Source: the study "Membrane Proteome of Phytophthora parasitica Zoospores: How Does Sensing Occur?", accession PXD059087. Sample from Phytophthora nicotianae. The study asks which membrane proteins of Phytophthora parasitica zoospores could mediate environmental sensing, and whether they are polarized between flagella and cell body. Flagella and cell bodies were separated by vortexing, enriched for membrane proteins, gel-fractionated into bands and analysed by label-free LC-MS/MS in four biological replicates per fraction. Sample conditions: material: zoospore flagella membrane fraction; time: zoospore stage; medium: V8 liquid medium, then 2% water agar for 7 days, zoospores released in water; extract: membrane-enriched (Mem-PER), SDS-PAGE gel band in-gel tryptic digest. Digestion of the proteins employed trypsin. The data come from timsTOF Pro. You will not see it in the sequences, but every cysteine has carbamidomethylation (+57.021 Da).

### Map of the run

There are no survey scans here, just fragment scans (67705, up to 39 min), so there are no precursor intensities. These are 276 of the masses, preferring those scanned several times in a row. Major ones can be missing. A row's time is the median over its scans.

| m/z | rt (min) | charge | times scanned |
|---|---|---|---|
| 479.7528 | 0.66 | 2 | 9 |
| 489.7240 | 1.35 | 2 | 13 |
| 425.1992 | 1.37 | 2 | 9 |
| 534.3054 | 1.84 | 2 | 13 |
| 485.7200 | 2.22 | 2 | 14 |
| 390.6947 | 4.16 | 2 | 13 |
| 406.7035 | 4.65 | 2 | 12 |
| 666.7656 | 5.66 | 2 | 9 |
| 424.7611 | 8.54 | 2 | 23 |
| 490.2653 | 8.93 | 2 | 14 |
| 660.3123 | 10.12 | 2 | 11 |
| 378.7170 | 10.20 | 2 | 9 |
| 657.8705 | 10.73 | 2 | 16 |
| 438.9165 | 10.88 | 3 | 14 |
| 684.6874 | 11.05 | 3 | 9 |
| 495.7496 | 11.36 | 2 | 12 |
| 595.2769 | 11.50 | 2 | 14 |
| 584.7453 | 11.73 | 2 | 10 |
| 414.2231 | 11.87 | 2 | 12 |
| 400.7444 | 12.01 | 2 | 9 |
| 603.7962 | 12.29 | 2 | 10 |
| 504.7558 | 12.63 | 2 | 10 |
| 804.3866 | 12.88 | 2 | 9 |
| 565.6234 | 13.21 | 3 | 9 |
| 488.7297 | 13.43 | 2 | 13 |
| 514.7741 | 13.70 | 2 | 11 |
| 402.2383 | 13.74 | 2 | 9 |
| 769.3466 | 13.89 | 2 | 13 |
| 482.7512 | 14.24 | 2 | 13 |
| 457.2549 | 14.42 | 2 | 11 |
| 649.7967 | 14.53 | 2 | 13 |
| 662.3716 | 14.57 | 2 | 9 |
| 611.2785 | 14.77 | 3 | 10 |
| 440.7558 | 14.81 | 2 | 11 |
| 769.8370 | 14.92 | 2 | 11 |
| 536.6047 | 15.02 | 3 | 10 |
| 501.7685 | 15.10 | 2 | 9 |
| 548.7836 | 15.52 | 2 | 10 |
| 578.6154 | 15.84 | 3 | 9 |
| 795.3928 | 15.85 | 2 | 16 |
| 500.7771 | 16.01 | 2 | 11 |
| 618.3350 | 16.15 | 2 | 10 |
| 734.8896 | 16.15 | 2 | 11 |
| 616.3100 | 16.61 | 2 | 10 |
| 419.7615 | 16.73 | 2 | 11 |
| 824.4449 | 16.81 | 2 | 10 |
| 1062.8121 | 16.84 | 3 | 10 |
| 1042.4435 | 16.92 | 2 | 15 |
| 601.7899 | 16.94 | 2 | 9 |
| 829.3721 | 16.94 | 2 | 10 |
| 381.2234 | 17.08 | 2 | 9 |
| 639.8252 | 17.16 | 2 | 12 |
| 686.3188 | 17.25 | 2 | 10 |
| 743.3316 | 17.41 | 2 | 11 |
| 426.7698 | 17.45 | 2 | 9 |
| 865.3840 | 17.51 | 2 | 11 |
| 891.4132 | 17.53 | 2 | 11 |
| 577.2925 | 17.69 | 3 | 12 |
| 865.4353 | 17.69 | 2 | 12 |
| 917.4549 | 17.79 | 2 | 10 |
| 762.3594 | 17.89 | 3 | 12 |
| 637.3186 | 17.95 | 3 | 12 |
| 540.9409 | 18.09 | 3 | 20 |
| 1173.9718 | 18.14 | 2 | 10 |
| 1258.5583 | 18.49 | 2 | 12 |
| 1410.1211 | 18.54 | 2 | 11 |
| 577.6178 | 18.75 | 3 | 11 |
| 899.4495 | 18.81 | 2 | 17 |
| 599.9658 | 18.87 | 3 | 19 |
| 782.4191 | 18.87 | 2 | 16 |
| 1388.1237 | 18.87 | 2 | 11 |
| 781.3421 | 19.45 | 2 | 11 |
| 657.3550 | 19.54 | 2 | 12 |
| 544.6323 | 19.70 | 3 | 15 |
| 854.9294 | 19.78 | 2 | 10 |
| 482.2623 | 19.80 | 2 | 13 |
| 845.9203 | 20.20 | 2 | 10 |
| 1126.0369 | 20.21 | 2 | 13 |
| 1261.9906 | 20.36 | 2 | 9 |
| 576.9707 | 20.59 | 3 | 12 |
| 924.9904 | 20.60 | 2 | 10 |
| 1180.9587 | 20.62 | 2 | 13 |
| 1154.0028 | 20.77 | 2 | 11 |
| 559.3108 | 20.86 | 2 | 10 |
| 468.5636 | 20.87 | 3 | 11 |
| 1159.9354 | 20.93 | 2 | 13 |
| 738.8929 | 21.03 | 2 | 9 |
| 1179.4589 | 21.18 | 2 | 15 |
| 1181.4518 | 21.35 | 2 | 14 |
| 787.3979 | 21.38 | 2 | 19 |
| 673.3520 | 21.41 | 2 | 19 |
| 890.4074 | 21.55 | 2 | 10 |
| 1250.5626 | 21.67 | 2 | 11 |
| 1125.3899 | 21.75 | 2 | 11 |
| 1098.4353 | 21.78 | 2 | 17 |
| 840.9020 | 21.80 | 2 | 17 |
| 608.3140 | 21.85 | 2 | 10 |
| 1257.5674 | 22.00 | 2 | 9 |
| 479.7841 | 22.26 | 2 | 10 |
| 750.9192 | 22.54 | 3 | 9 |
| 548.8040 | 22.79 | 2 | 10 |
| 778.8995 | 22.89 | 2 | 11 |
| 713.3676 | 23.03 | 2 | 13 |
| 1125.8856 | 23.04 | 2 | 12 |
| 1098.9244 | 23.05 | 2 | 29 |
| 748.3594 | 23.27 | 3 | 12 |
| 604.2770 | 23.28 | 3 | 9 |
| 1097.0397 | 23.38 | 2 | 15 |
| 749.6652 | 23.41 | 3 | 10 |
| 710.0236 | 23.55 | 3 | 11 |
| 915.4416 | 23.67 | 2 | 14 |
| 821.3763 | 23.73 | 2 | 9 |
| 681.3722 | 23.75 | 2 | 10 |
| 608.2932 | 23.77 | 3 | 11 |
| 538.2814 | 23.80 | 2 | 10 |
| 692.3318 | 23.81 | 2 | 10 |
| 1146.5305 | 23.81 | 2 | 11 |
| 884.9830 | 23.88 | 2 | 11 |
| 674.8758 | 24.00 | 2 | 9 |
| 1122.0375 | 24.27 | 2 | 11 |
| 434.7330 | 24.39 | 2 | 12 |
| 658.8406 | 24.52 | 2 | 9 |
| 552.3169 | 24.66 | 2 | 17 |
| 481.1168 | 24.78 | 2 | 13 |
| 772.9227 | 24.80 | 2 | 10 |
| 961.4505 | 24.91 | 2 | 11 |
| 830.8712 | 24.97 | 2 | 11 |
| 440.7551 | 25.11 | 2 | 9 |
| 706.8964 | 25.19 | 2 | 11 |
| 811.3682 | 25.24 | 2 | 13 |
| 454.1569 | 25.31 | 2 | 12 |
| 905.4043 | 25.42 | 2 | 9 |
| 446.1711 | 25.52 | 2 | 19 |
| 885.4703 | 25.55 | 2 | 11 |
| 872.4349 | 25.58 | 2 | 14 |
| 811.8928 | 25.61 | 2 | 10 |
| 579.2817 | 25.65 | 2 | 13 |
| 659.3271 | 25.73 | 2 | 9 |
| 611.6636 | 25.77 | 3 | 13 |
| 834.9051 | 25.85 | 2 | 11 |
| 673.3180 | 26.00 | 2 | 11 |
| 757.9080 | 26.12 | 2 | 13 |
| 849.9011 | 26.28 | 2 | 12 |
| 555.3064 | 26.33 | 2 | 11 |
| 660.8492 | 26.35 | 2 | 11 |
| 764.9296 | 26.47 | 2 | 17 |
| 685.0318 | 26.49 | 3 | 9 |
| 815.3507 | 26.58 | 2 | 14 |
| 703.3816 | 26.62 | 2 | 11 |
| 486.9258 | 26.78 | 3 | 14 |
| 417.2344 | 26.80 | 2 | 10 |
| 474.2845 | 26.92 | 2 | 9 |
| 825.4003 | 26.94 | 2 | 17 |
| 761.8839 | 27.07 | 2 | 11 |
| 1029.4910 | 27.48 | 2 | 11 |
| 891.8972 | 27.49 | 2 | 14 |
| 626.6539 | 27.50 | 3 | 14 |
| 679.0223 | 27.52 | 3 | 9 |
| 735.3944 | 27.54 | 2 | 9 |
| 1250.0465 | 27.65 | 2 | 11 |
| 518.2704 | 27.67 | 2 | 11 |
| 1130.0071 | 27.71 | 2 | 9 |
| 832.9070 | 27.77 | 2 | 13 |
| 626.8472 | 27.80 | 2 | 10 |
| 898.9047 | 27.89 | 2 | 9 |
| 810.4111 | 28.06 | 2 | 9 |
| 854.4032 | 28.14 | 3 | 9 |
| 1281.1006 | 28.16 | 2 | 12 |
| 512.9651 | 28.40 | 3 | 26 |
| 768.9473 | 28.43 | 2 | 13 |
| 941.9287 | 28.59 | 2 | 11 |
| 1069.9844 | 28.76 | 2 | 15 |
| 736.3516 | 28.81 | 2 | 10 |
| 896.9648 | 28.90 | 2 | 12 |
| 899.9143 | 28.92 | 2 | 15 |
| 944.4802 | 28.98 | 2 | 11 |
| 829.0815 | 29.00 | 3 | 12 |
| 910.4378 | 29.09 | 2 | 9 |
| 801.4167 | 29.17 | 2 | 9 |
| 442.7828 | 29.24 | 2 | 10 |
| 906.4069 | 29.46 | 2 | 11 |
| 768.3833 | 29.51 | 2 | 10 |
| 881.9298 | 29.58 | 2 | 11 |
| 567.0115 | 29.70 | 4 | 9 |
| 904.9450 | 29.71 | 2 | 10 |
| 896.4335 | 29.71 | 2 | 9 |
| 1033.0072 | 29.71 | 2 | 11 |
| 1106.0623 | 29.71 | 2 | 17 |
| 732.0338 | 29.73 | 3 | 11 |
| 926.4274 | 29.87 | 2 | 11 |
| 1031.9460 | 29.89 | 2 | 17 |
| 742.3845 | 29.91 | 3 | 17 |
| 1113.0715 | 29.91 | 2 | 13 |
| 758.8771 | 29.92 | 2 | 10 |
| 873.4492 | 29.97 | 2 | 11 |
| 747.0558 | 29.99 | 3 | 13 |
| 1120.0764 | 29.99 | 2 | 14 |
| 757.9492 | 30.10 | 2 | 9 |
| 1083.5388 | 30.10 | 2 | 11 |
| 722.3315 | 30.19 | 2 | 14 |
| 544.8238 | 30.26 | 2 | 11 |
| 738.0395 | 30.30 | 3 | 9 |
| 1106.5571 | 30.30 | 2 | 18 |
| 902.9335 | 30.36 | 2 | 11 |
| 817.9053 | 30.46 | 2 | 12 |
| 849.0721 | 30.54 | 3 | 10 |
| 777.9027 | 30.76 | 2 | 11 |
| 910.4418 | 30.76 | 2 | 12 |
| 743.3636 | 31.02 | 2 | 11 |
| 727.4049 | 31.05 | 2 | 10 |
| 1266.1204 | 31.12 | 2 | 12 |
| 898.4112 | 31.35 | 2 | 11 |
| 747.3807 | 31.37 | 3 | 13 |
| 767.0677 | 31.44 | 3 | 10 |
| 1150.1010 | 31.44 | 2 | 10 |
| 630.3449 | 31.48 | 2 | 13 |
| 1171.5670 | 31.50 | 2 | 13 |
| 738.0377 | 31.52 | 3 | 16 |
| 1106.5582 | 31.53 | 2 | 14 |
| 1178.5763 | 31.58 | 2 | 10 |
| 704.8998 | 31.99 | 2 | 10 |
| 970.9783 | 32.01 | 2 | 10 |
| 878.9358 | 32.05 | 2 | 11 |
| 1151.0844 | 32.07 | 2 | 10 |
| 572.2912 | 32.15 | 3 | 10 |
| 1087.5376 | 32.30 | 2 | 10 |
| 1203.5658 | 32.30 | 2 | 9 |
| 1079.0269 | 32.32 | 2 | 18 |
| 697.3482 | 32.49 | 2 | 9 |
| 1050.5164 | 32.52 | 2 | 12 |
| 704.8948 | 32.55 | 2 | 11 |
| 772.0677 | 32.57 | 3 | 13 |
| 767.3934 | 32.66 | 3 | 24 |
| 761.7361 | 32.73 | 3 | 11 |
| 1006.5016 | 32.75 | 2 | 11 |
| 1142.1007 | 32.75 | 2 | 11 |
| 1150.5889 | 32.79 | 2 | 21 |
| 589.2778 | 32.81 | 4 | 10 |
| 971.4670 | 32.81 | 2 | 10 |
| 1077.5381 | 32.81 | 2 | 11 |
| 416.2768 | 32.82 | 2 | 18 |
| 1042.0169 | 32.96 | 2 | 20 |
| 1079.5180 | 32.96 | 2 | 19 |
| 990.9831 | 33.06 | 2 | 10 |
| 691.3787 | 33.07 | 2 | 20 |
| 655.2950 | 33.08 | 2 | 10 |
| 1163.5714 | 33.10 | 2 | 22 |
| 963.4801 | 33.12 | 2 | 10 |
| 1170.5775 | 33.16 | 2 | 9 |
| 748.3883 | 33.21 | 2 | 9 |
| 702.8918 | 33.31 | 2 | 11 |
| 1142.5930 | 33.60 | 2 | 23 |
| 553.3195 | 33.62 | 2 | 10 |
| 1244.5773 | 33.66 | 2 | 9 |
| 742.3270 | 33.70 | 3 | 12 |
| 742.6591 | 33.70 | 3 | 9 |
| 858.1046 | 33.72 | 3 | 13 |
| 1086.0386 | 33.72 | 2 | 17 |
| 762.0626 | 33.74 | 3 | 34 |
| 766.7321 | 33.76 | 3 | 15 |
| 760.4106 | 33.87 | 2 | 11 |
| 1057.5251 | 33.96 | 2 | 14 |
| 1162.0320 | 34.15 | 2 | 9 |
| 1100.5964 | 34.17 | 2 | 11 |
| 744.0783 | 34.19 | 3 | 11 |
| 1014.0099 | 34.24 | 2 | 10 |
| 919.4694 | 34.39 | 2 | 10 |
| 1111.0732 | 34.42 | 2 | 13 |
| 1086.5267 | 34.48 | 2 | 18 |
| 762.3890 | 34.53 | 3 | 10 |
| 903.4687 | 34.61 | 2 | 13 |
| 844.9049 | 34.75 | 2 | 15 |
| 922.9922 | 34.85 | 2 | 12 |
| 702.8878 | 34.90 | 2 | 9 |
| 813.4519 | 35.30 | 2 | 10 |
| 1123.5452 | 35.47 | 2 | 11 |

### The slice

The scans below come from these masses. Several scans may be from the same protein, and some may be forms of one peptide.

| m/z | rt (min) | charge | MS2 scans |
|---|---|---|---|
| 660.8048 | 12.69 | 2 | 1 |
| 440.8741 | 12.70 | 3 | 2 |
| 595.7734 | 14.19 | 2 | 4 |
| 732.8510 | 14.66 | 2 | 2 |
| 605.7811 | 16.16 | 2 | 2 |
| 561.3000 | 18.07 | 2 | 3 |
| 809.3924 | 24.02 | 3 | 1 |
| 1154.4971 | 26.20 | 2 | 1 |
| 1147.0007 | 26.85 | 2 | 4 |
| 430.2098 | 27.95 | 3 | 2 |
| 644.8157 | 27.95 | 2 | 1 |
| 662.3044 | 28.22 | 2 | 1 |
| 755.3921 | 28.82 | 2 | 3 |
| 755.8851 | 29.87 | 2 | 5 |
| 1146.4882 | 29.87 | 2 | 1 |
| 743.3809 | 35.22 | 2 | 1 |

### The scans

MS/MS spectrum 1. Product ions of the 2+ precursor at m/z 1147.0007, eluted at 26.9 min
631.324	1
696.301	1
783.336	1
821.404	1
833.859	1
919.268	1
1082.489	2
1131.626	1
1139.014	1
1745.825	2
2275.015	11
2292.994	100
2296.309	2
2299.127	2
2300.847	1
Putative IDs:
1. QAADYFSGENQSSSANNMMLK (60%)
Source protein: Alpha-soluble NSF attachment protein (AM587_10001941, W2NE90), if the peptide is right
Annotated peaks:
821.404 → y7
1082.489 → y10 +SSS
696.301 → b6
783.336 → b7 +S
2292.994 → prec

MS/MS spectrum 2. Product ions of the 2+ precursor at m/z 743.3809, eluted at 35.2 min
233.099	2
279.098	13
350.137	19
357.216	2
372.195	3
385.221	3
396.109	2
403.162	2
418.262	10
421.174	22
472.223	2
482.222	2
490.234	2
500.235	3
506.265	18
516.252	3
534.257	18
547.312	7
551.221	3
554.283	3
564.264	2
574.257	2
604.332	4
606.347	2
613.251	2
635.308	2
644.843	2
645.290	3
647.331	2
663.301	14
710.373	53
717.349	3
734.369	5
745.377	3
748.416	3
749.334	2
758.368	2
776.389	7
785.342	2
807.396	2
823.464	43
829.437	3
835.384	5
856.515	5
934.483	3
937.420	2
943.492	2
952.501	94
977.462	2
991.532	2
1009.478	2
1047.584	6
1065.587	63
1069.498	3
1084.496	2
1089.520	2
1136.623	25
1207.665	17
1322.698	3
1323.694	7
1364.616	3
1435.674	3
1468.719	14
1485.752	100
Putative IDs:
1. YDAALEIYESIAK (99%)
Source protein: Alpha-soluble NSF attachment protein (AM587_10001941, W2NE90)
Annotated peaks:
418.262 → y4
547.312 → y5 +E
710.373 → y6 +Y
823.464 → y7 +I
952.501 → y8 +E
1065.587 → y9 +L
1136.623 → y10 +A
1207.665 → y11 +A
604.332 → y11^2
1322.698 → y12 +D
279.098 → b2 +YD
350.137 → b3 +A
421.174 → b4 +A
534.257 → b5 +L
663.301 → b6 +E
776.389 → b7 +I
934.483 → y8-18
1047.584 → y9-18
403.162 → b4-18
516.252 → b5-18
645.290 → b6-18
758.368 → b7-18
506.265 → a5
635.308 → a6
734.369 → prec-18^2
1485.752 → prec

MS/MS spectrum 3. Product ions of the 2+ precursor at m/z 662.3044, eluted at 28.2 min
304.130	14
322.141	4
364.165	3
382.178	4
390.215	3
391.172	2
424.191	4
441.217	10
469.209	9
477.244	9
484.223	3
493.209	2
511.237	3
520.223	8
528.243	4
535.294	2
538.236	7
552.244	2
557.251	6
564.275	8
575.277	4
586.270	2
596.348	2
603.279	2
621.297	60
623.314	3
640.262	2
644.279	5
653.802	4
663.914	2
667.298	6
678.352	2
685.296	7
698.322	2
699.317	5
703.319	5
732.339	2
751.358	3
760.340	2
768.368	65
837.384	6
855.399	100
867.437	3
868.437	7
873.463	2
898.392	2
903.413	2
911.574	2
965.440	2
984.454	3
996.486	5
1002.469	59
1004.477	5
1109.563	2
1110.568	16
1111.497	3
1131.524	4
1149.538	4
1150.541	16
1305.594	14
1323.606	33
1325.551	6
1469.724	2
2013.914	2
Putative IDs:
1. SSFFSFGSSSQR (99%)
Source protein: Alpha-soluble NSF attachment protein (AM587_10001941, W2NE90)
Annotated peaks:
390.215 → y3 +SQR
477.244 → y4 +S
564.275 → y5 +S
621.297 → y6 +G
768.368 → y7 +F
855.399 → y8 +S
1002.469 → y9 +F
1149.538 → y10 +F
575.277 → y10^2
322.141 → b3 +SSF
469.209 → b4 +F
703.319 → b6 +SF
760.340 → b7 +G
837.384 → y8-18
984.454 → y9-18
1131.524 → y10-18
304.130 → b3-18
538.236 → b5-18
685.296 → b6-18
441.217 → a4
732.339 → a7
1323.606 → prec
364.165 → internal-SFF-18
382.178 → internal-SFF

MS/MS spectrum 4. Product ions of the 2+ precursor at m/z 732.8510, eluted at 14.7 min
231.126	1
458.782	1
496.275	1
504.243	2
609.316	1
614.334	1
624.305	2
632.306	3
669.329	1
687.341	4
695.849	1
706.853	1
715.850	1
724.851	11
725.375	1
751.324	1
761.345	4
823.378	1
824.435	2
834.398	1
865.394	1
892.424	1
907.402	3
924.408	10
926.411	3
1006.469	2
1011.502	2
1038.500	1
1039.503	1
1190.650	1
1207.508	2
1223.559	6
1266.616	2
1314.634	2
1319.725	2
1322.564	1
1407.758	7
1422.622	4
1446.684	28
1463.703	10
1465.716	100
Putative IDs:
1. QIGEIYEQQDNK (90%)
Source protein: Alpha-soluble NSF attachment protein (AM587_10001941, W2NE90)
Annotated peaks:
504.243 → y4
632.306 → y5 +Q
761.345 → y6 +E
924.408 → y7 +Y
1223.559 → y10 +GEI
687.341 → b6-17

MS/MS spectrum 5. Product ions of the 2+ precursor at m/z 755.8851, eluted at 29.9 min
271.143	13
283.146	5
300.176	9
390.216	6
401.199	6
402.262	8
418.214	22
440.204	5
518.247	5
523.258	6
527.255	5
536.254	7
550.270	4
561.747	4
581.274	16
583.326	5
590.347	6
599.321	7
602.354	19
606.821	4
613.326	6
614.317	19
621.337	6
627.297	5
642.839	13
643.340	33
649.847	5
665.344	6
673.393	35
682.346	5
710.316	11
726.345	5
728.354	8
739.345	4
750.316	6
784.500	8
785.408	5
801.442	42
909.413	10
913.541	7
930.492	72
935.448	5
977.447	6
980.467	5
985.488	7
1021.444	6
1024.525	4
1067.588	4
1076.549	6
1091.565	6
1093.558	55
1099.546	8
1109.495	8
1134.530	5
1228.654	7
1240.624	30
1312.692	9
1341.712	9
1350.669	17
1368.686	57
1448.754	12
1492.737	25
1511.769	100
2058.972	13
Putative IDs:
1. AAQFYQ[Deamidated]QAAEALAK (99%)
Source protein: Alpha-soluble NSF attachment protein (AM587_10001941, W2NE90)
Annotated peaks:
602.354 → y6
673.393 → y7 +A
801.442 → y8 +Q
930.492 → y9 +Q[Deamidated]
1093.558 → y10 +Y
1240.624 → y11 +F
1368.686 → y12 +Q
271.143 → b3 +AAQ
418.214 → b4 +F
581.274 → b5 +Y
710.316 → b6 +Q[Deamidated]
909.413 → b8 +QA
1109.495 → b10 +AE
1350.669 → y12-18
390.216 → a4

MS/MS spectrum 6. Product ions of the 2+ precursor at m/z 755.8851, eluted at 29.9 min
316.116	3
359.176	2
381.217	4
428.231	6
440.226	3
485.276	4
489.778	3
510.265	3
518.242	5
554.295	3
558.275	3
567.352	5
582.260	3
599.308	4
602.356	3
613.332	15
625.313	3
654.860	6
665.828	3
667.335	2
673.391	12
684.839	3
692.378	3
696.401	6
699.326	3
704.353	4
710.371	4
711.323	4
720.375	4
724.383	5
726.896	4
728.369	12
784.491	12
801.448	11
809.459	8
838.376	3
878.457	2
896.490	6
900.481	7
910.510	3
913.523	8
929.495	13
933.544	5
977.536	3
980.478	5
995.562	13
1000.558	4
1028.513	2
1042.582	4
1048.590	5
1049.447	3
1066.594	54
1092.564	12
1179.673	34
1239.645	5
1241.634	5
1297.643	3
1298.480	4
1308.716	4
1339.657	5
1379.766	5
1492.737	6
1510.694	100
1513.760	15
The same precursor as scan 5 and at about the same time. A modification may sit on another residue here, which would move the fragments between the two sites. Recurring here: that scan's y6, y7 and y8.
Putative IDs:
1. AAQ[Deamidated]FYQQAAEALAK (90%)
Source protein: Alpha-soluble NSF attachment protein (AM587_10001941, W2NE90)
Annotated peaks:
602.356 → y6
673.391 → y7 +A
801.448 → y8 +Q
929.495 → y9 +Q
1092.564 → y10 +Y
1239.645 → y11 +F
684.839 → y12^2 +Q[Deamidated]
720.375 → y13^2 +A
582.260 → b5
838.376 → b7 +QQ

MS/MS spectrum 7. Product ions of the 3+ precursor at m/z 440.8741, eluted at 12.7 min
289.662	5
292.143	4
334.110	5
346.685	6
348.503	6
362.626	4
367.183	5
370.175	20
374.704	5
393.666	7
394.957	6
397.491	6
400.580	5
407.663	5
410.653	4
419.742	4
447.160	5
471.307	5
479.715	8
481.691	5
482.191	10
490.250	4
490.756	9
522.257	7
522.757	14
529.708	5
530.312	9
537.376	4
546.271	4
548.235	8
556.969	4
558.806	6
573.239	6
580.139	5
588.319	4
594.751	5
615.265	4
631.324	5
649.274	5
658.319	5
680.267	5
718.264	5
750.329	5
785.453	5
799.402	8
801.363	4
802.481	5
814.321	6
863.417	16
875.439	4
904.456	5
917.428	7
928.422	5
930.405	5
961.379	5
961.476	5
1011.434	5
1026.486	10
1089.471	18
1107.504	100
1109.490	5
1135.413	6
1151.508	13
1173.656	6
Putative IDs:
1. VNPM[Oxidation]DAM[Oxidation]VHFK (65%)
Source protein: Alpha-soluble NSF attachment protein (AM587_10001941, W2NE90), if the peptide is right
Annotated peaks:
530.312 → y4
863.417 → y7 +DAM[Oxidation]
1107.504 → y9 +PM[Oxidation]
573.239 → b5
1089.471 → y9-18

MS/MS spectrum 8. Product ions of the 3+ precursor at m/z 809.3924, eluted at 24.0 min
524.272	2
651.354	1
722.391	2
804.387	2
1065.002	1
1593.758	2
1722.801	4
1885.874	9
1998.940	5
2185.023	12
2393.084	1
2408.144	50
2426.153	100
Relative to scan 4, this peptide measures about 961.47 Da heavier. Shifted by that mass: that scan's y5 to 1593.758 (y13 here), y6 to 1722.801 (y14 here), y7 to 1885.874 (y15 here), y10 to 2185.023 (y18 here).
Putative IDs:
1. QIGEIYEQQDNKEEALEAYR (90%)
Source protein: Alpha-soluble NSF attachment protein (AM587_10001941, W2NE90)
Annotated peaks:
651.354 → y5
722.391 → y6 +A
1593.758 → y13
1722.801 → y14 +E
1885.874 → y15 +Y
1998.940 → y16 +I
2185.023 → y18 +GE
524.272 → b5-17
2426.153 → prec

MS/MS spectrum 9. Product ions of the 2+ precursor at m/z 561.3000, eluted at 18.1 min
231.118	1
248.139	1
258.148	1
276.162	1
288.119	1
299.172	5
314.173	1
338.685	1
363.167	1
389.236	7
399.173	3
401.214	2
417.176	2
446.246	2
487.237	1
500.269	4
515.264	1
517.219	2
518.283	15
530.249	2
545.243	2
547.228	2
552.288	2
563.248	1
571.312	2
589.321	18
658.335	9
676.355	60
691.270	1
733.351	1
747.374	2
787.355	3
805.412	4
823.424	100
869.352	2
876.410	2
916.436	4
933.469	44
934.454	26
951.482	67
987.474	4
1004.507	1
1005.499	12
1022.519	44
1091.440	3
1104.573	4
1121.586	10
Putative IDs:
1. VAQFSAELEK (99%)
Source protein: Alpha-soluble NSF attachment protein (AM587_10001941, W2NE90)
Annotated peaks:
389.236 → y3 +LEK
518.283 → y4 +E
589.321 → y5 +A
676.355 → y6 +S
338.685 → y6^2
823.424 → y7 +F
951.482 → y8 +Q
1022.519 → y9 +A
299.172 → b3 +VAQ
446.246 → b4 +F
733.351 → b7 +SAE
258.148 → y2-18
500.269 → y4-18
571.312 → y5-18
658.335 → y6-18
805.412 → y7-18
933.469 → y8-18
934.454 → y8-17
1004.507 → y9-18
1005.499 → y9-17
515.264 → b5-18
552.288 → prec-18^2
1121.586 → prec
288.119 → internal-SAE
314.173 → internal-AEL
363.167 → internal-QFS

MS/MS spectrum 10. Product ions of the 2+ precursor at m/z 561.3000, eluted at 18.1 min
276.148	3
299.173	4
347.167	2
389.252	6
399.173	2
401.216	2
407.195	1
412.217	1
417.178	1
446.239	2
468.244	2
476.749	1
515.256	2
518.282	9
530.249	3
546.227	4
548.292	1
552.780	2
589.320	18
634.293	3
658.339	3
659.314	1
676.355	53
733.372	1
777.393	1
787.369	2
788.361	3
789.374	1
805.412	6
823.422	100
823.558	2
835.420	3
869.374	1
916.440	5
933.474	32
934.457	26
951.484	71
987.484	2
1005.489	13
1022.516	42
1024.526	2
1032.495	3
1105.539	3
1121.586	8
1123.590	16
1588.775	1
Same precursor as scan 9 and at about the same time. Recurring here: that scan's b3, b4, y4, y5, y6, y7, y8 and y9.
Putative IDs:
1. VAQFSAELEK (99%)
Source protein: Alpha-soluble NSF attachment protein (AM587_10001941, W2NE90)
Annotated peaks:
518.282 → y4
589.320 → y5 +A
676.355 → y6 +S
823.422 → y7 +F
412.217 → y7^2
951.484 → y8 +Q
1022.516 → y9 +A
299.173 → b3 +VAQ
446.239 → b4 +F
658.339 → y6-18
805.412 → y7-18
933.474 → y8-18
934.457 → y8-17
1005.489 → y9-17
515.256 → b5-18
552.780 → prec-17^2
1121.586 → prec

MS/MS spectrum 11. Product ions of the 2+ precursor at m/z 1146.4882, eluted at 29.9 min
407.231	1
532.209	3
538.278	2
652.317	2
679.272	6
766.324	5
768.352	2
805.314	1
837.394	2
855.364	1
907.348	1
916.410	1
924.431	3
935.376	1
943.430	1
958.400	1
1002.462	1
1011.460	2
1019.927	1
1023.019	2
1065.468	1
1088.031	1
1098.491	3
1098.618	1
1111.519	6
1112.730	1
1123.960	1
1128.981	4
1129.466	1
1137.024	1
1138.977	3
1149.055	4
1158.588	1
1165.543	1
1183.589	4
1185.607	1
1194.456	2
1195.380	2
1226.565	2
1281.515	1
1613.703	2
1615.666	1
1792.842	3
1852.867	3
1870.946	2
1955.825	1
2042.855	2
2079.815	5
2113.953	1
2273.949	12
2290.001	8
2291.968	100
Putative IDs:
1. [Gln->pyro-Glu]-QAADYFSGENQSSSANNMM[Oxidation]LK (80%)
2. [Gln->pyro-Glu]-QAADYFSGENQSSSANNM[Oxidation]MLK (10%)
The doubt is over which residue is modified.
Source protein: Alpha-soluble NSF attachment protein (AM587_10001941, W2NE90)
Annotated peaks for the first candidate:
407.231 → y3 +M[Oxidation]LK
538.278 → y4 +M
652.317 → y5 +N
837.394 → y7 +AN
924.431 → y8 +S
1011.460 → y9 +S
1098.491 → y10 +S
1226.565 → y11 +Q
1613.703 → y15
1019.927 → y18^2 +DYF
532.209 → b5
679.272 → b6 +F
1194.456 → b11
1281.515 → b12 +S
805.314 → b8-18
2291.968 → prec

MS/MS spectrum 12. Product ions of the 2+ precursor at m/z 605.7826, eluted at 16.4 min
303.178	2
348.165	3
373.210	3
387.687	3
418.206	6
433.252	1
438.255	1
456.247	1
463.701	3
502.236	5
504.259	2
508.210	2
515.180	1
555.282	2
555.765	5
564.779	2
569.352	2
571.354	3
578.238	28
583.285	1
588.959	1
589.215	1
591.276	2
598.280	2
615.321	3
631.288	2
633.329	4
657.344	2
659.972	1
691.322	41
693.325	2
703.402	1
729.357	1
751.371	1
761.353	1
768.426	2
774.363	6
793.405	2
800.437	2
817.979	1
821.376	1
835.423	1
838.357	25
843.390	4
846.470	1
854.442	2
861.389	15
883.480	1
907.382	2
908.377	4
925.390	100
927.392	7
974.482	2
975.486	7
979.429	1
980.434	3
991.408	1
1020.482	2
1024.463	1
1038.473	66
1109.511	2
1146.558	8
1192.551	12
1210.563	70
Putative IDs:
1. TAISM[Oxidation]LCDAGR (99%)
Source protein: Alpha-soluble NSF attachment protein (AM587_10001941, W2NE90)
Annotated peaks:
303.178 → y3 +AGR
418.206 → y4 +D
578.238 → y5 +C
691.322 → y6 +L
838.357 → y7 +M[Oxidation]
925.390 → y8 +S
1038.473 → y9 +I
1109.511 → y10 +A
373.210 → b4
633.329 → b6 +M[Oxidation]L
979.429 → b9 +CDA
774.363 → y7-64
861.389 → y8-64
907.382 → y8-18
974.482 → y9-64
456.247 → b5-64
502.236 → b5-18
615.321 → b6-18
729.357 → b7-64
1210.563 → prec

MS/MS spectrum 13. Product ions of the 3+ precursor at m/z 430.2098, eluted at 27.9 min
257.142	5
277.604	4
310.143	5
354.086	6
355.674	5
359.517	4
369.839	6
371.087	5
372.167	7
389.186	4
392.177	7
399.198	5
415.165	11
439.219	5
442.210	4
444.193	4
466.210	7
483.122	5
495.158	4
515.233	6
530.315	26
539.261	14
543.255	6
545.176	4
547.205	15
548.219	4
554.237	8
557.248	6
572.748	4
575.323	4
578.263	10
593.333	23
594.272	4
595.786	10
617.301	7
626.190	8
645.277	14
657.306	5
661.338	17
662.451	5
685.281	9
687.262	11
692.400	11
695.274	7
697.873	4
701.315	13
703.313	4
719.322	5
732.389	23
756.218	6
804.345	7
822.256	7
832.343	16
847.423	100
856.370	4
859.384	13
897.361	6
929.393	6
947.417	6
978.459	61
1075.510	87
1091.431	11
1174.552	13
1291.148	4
Putative IDs:
1. VNPMDAMVHFK (99%)
Source protein: Alpha-soluble NSF attachment protein (AM587_10001941, W2NE90)
Annotated peaks:
530.315 → y4
661.338 → y5 +M
732.389 → y6 +A
847.423 → y7 +D
978.459 → y8 +M
1075.510 → y9 +P
442.210 → b4
557.248 → b5 +D
257.142 → y4-17^2
415.165 → internal-PMDA
645.277 → internal-PMDAMV

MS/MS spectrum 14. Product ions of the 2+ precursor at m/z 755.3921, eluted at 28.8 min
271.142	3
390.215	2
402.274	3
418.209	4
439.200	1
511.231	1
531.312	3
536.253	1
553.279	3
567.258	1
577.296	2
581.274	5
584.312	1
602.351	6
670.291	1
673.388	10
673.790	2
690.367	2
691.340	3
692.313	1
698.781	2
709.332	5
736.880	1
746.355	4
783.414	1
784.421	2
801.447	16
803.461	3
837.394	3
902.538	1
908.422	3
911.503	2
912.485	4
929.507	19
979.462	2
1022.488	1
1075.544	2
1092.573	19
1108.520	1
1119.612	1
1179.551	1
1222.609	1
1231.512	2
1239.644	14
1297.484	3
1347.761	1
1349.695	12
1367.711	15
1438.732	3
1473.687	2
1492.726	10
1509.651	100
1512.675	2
Against scan 5, the neutral mass is about 0.99 Da lighter. Shared peaks include scan 5's b3, b4, b5, y6, y7 and y8. Moved by the same mass: that scan's b6 to 709.332, b8 to 908.422, b10 to 1108.520, y9 to 929.507, y10 to 1092.573.
Putative IDs:
1. AAQFYQQAAEALAK (99%)
Source protein: Alpha-soluble NSF attachment protein (AM587_10001941, W2NE90)
Annotated peaks:
402.274 → y4
531.312 → y5 +E
602.351 → y6 +A
673.388 → y7 +A
801.447 → y8 +Q
929.507 → y9 +Q
1092.573 → y10 +Y
1239.644 → y11 +F
1367.711 → y12 +Q
1438.732 → y13 +A
271.142 → b3 +AAQ
418.209 → b4 +F
581.274 → b5 +Y
709.332 → b6 +Q
837.394 → b7 +Q
908.422 → b8 +A
979.462 → b9 +A
1108.520 → b10 +E
1179.551 → b11 +A
784.421 → y8-17
911.503 → y9-18
912.485 → y9-17
1075.544 → y10-17
1222.609 → y11-17
1349.695 → y12-18
692.313 → b6-17
390.215 → a4
553.279 → a5
439.200 → internal-QFY
567.258 → internal-QFYQ

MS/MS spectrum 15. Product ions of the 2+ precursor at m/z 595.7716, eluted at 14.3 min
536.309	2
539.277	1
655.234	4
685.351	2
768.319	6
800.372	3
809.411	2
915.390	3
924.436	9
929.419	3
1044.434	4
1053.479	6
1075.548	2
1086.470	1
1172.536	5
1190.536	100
Putative IDs:
1. HEDASDLFEK (99%)
Source protein: Alpha-soluble NSF attachment protein (AM587_10001941, W2NE90)
Annotated peaks:
536.309 → y4
809.411 → y7 +ASD
924.436 → y8 +D
1053.479 → y9 +E
655.234 → b6
768.319 → b7 +L
915.390 → b8 +F
1044.434 → b9 +E
1190.536 → prec

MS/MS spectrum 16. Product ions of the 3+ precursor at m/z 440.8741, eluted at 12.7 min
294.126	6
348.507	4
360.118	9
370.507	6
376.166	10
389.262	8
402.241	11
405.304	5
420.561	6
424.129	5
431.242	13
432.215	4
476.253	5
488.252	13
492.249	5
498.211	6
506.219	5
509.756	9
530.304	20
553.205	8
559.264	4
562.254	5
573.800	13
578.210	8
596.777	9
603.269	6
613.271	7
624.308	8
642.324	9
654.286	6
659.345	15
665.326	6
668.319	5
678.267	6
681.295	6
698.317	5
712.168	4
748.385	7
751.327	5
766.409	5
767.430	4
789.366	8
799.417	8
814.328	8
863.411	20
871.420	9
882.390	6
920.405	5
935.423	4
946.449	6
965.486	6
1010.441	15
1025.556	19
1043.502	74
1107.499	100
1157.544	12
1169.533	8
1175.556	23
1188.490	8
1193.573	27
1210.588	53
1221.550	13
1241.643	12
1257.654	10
Relative to scan 13, the neutral mass is about 31.99 Da heavier. Shared peaks include that scan's y4. Moved by the same mass: scan 13's y8 to 1010.441, y9 to 1107.499.
Putative IDs:
1. VNPM[Oxidation]DAM[Oxidation]VHFK (99%)
Source protein: Alpha-soluble NSF attachment protein (AM587_10001941, W2NE90)
Annotated peaks:
431.242 → y3 +HFK
530.304 → y4 +V
748.385 → y6 +AM[Oxidation]
863.411 → y7 +D
432.215 → y7^2
1010.441 → y8 +M[Oxidation]
1107.499 → y9 +P
1221.550 → y10 +N
799.417 → y7-64
946.449 → y8-64
1043.502 → y9-64
1157.544 → y10-64

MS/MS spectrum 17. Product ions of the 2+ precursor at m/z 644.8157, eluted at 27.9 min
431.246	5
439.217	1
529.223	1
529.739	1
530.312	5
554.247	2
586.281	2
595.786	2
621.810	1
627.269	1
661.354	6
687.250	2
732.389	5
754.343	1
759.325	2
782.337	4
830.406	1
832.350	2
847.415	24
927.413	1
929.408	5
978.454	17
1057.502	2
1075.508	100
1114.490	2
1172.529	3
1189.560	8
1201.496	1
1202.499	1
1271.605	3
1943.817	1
The same neutral mass as scan 13, at another charge and at about the same time. Shared peaks include that scan's y4, y5, y6, y7, y8 and y9.
Putative IDs:
1. VNPMDAMVHFK (99%)
Source protein: Alpha-soluble NSF attachment protein (AM587_10001941, W2NE90)
Annotated peaks:
431.246 → y3 +HFK
530.312 → y4 +V
661.354 → y5 +M
732.389 → y6 +A
847.415 → y7 +D
978.454 → y8 +M
1075.508 → y9 +P
1189.560 → y10 +N
759.325 → b7
830.406 → y7-17
1057.502 → y9-18
529.739 → y9-17^2
1172.529 → y10-17
586.281 → y10-18^2
439.217 → internal-AMVH

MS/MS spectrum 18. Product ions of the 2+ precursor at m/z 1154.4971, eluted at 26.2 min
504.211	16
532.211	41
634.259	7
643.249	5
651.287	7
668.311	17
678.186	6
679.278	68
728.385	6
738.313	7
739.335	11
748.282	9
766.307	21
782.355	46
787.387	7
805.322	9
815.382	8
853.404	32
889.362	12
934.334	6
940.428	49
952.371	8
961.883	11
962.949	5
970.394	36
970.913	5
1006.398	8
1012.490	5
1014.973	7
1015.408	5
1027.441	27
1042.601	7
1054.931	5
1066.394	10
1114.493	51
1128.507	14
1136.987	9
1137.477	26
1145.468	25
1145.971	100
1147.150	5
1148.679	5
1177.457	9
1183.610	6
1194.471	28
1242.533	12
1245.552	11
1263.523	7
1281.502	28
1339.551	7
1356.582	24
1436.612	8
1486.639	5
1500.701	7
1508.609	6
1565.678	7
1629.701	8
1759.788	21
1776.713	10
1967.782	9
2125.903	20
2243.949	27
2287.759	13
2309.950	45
Putative IDs:
1. [Gln->pyro-Glu]-QAADYFSGENQSSSANNM[Oxidation]M[Oxidation]LK (90%)
Source protein: Alpha-soluble NSF attachment protein (AM587_10001941, W2NE90)
Annotated peaks:
668.311 → y5
782.355 → y6 +N
853.404 → y7 +A
940.428 → y8 +S
1027.441 → y9 +S
1114.493 → y10 +S
1242.533 → y11 +Q
1356.582 → y12 +N
1629.701 → y15 +SGE
970.394 → y17^2 +YF
2125.903 → y19 +AD
532.211 → b5
679.278 → b6 +F
766.307 → b7 +S
952.371 → b9 +GE
1066.394 → b10 +N
1194.471 → b11 +Q
1281.502 → b12 +S
651.287 → y5-17
1339.551 → y12-17
961.883 → y17-17^2
1054.931 → y19-17^2
748.282 → b7-18
805.322 → b8-18
1177.457 → b11-17
1508.609 → b15-18
504.211 → a5
738.313 → a7
1145.468 → prec-18^2
1145.971 → prec-17^2

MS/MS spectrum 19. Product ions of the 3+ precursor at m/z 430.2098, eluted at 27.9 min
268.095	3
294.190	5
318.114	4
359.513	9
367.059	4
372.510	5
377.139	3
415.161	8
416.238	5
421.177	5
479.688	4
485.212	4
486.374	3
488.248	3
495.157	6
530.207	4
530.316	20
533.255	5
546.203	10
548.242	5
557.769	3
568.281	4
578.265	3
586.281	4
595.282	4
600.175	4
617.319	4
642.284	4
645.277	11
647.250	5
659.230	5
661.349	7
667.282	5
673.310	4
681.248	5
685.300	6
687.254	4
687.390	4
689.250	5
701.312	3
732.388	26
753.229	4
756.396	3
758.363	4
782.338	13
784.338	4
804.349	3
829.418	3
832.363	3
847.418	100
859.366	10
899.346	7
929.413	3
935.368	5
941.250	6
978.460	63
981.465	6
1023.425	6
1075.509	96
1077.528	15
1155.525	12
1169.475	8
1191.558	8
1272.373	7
The same precursor as scan 13 and at about the same time. Shared peaks include that scan's y4, y5, y6, y7, y8 and y9.
Putative IDs:
1. VNPMDAMVHFK (99%)
Source protein: Alpha-soluble NSF attachment protein (AM587_10001941, W2NE90)
Annotated peaks:
530.316 → y4
661.349 → y5 +M
732.388 → y6 +A
847.418 → y7 +D
978.460 → y8 +M
1075.509 → y9 +P
595.282 → y10^2 +N
829.418 → y7-18
586.281 → y10-18^2
318.114 → internal-MDA
645.277 → internal-PMDAMV

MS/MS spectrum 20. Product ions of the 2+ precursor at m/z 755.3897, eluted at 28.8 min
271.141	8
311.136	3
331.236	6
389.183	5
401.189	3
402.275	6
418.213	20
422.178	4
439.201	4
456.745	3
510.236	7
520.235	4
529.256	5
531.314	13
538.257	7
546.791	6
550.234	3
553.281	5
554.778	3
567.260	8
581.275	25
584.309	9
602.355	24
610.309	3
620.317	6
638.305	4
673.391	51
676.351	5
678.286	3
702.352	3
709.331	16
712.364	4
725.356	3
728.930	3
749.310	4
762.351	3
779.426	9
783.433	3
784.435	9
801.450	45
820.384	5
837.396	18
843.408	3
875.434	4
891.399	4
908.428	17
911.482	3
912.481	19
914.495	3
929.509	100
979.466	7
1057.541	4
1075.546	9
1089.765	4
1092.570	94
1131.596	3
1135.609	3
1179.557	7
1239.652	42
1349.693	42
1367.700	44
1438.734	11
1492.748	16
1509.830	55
Same precursor as scan 14 and at about the same time. The peaks in common include that scan's y6, y7, y8, y9, y10, y11, y12 and y13.
Putative IDs:
1. AAQFYQQAAEALAK (99%)
Source protein: Alpha-soluble NSF attachment protein (AM587_10001941, W2NE90)
Annotated peaks:
331.236 → y3 +LAK
402.275 → y4 +A
531.314 → y5 +E
602.355 → y6 +A
673.391 → y7 +A
801.450 → y8 +Q
929.509 → y9 +Q
1092.570 → y10 +Y
546.791 → y10^2
1239.652 → y11 +F
620.317 → y11^2
1367.700 → y12 +Q
1438.734 → y13 +A
271.141 → b3 +AAQ
418.213 → b4 +F
581.275 → b5 +Y
709.331 → b6 +Q
837.396 → b7 +Q
908.428 → b8 +A
979.466 → b9 +A
1179.557 → b11 +EA
783.433 → y8-18
784.435 → y8-17
912.481 → y9-17
456.745 → y9-17^2
1075.546 → y10-17
1349.693 → y12-18
401.189 → b4-17
891.399 → b8-17
553.281 → a5
439.201 → internal-QFY
510.236 → internal-AQFY
567.260 → internal-QFYQ

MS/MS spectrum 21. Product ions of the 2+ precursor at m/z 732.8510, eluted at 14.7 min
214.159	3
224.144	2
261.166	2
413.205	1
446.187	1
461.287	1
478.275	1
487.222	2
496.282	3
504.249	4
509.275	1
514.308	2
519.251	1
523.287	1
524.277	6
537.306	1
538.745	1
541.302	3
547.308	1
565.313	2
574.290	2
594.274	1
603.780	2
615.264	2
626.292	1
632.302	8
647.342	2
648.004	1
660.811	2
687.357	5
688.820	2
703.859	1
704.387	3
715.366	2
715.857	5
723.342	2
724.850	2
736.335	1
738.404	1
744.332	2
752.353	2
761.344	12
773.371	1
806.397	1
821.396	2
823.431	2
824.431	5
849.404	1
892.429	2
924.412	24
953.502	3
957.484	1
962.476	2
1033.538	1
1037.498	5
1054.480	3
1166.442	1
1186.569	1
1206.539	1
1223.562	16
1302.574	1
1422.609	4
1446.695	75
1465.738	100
The same precursor as scan 4 and at about the same time. Recurring here: that scan's y4, y5, y6, y7 and y10.
Putative IDs:
1. QIGEIYEQQDNK (99%)
Source protein: Alpha-soluble NSF attachment protein (AM587_10001941, W2NE90)
Annotated peaks:
504.249 → y4
632.302 → y5 +Q
761.344 → y6 +E
924.412 → y7 +Y
1037.498 → y8 +I
519.251 → y8^2
1223.562 → y10 +GE
541.302 → b5
487.222 → y4-17
1206.539 → y10-17
224.144 → b2-18
523.287 → b5-18
524.277 → b5-17
214.159 → a2

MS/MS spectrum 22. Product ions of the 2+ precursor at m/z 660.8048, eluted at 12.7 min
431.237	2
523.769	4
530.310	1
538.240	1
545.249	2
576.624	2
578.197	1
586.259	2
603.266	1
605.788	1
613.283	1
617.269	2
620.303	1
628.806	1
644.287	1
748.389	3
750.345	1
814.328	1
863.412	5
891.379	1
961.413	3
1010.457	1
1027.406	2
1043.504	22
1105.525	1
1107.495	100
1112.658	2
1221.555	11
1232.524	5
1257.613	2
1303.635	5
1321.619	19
The same neutral mass as scan 16, in a different charge state and at about the same time. The peaks in common include scan 16's y3, y4, y6, y7, y8, y9 and y10.
Putative IDs:
1. VNPM[Oxidation]DAM[Oxidation]VHFK (99%)
Source protein: Alpha-soluble NSF attachment protein (AM587_10001941, W2NE90)
Annotated peaks:
431.237 → y3 +HFK
530.310 → y4 +V
748.389 → y6 +AM[Oxidation]
863.412 → y7 +D
1010.457 → y8 +M[Oxidation]
1107.495 → y9 +P
1221.555 → y10 +N
1043.504 → y9-64
545.249 → y9-18^2
578.197 → internal-PM[Oxidation]DAM[Oxidation]

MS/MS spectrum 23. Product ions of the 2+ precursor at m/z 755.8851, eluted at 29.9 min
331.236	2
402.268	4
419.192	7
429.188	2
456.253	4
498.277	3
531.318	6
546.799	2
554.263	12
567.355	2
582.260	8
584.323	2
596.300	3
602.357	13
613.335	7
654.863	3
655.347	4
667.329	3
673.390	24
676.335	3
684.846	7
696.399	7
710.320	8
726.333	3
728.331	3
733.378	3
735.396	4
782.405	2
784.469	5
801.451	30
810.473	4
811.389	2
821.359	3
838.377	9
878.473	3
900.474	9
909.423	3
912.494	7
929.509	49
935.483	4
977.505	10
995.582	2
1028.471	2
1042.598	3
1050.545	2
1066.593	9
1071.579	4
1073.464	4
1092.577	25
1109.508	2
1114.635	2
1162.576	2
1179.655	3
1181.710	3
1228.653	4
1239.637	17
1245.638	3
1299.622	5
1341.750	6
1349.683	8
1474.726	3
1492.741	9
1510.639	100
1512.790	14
The same precursor as scan 5 and at about the same time. A modification may sit on another residue here, which would move the fragments between the two sites. Shared peaks include that scan's b6, b8, b10, y6, y7 and y8.
Putative IDs:
1. AAQ[Deamidated]FYQQAAEALAK (98%)
Source protein: Alpha-soluble NSF attachment protein (AM587_10001941, W2NE90)
Annotated peaks:
331.236 → y3 +LAK
402.268 → y4 +A
531.318 → y5 +E
602.357 → y6 +A
673.390 → y7 +A
801.451 → y8 +Q
929.509 → y9 +Q
1092.577 → y10 +Y
546.799 → y10^2
1239.637 → y11 +F
684.846 → y12^2 +Q[Deamidated]
419.192 → b4
582.260 → b5 +Y
710.320 → b6 +Q
838.377 → b7 +Q
909.423 → b8 +A
1109.508 → b10 +AE
912.494 → y9-17
456.253 → y9-18^2
676.335 → y12-17^2
821.359 → b7-17
554.263 → a5

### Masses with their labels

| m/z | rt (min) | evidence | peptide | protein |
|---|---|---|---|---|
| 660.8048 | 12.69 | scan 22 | VNPM[Oxidation]DAM[Oxidation]VHFK | Alpha-soluble NSF attachment protein (W2NE90) |
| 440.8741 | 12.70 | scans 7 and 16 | VNPM[Oxidation]DAM[Oxidation]VHFK | Alpha-soluble NSF attachment protein (W2NE90) |
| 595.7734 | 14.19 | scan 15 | HEDASDLFEK | Alpha-soluble NSF attachment protein (W2NE90) |
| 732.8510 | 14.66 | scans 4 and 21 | QIGEIYEQQDNK | Alpha-soluble NSF attachment protein (W2NE90) |
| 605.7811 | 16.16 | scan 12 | TAISM[Oxidation]LCDAGR | Alpha-soluble NSF attachment protein (W2NE90) |
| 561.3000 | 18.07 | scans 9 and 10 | VAQFSAELEK | Alpha-soluble NSF attachment protein (W2NE90) |
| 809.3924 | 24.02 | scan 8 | QIGEIYEQQDNKEEALEAYR | Alpha-soluble NSF attachment protein (W2NE90) |
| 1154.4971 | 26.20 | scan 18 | [Gln->pyro-Glu]-QAADYFSGENQSSSANNM[Oxidation]M[Oxidation]LK | Alpha-soluble NSF attachment protein (W2NE90) |
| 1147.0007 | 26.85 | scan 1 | QAADYFSGENQSSSANNMMLK (uncertain) | Alpha-soluble NSF attachment protein (W2NE90), if the peptide is right |
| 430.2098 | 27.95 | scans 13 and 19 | VNPMDAMVHFK | Alpha-soluble NSF attachment protein (W2NE90) |
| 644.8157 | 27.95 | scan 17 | VNPMDAMVHFK | Alpha-soluble NSF attachment protein (W2NE90) |
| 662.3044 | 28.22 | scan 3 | SSFFSFGSSSQR | Alpha-soluble NSF attachment protein (W2NE90) |
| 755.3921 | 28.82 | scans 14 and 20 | AAQFYQQAAEALAK | Alpha-soluble NSF attachment protein (W2NE90) |
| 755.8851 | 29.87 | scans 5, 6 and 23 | AAQFYQ[Deamidated]QAAEALAK | Alpha-soluble NSF attachment protein (W2NE90) |
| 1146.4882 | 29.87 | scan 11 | [Gln->pyro-Glu]-QAADYFSGENQSSSANNMM[Oxidation]LK (site uncertain) | Alpha-soluble NSF attachment protein (W2NE90) |
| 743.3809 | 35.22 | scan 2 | YDAALEIYESIAK | Alpha-soluble NSF attachment protein (W2NE90) |

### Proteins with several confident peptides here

- Scans 2, 3, 4, 5, 6, 8, 9, 10, 11, 12, 13, 14, 15, 16, 17, 18, 19, 20, 21, 22 and 23: 10 peptides of Alpha-soluble NSF attachment protein (AM587_10001941, W2NE90). These scans cover residues 21-42, 76-111 and 121-184 of its 293 residues. Scans 1 and 7 may belong here too.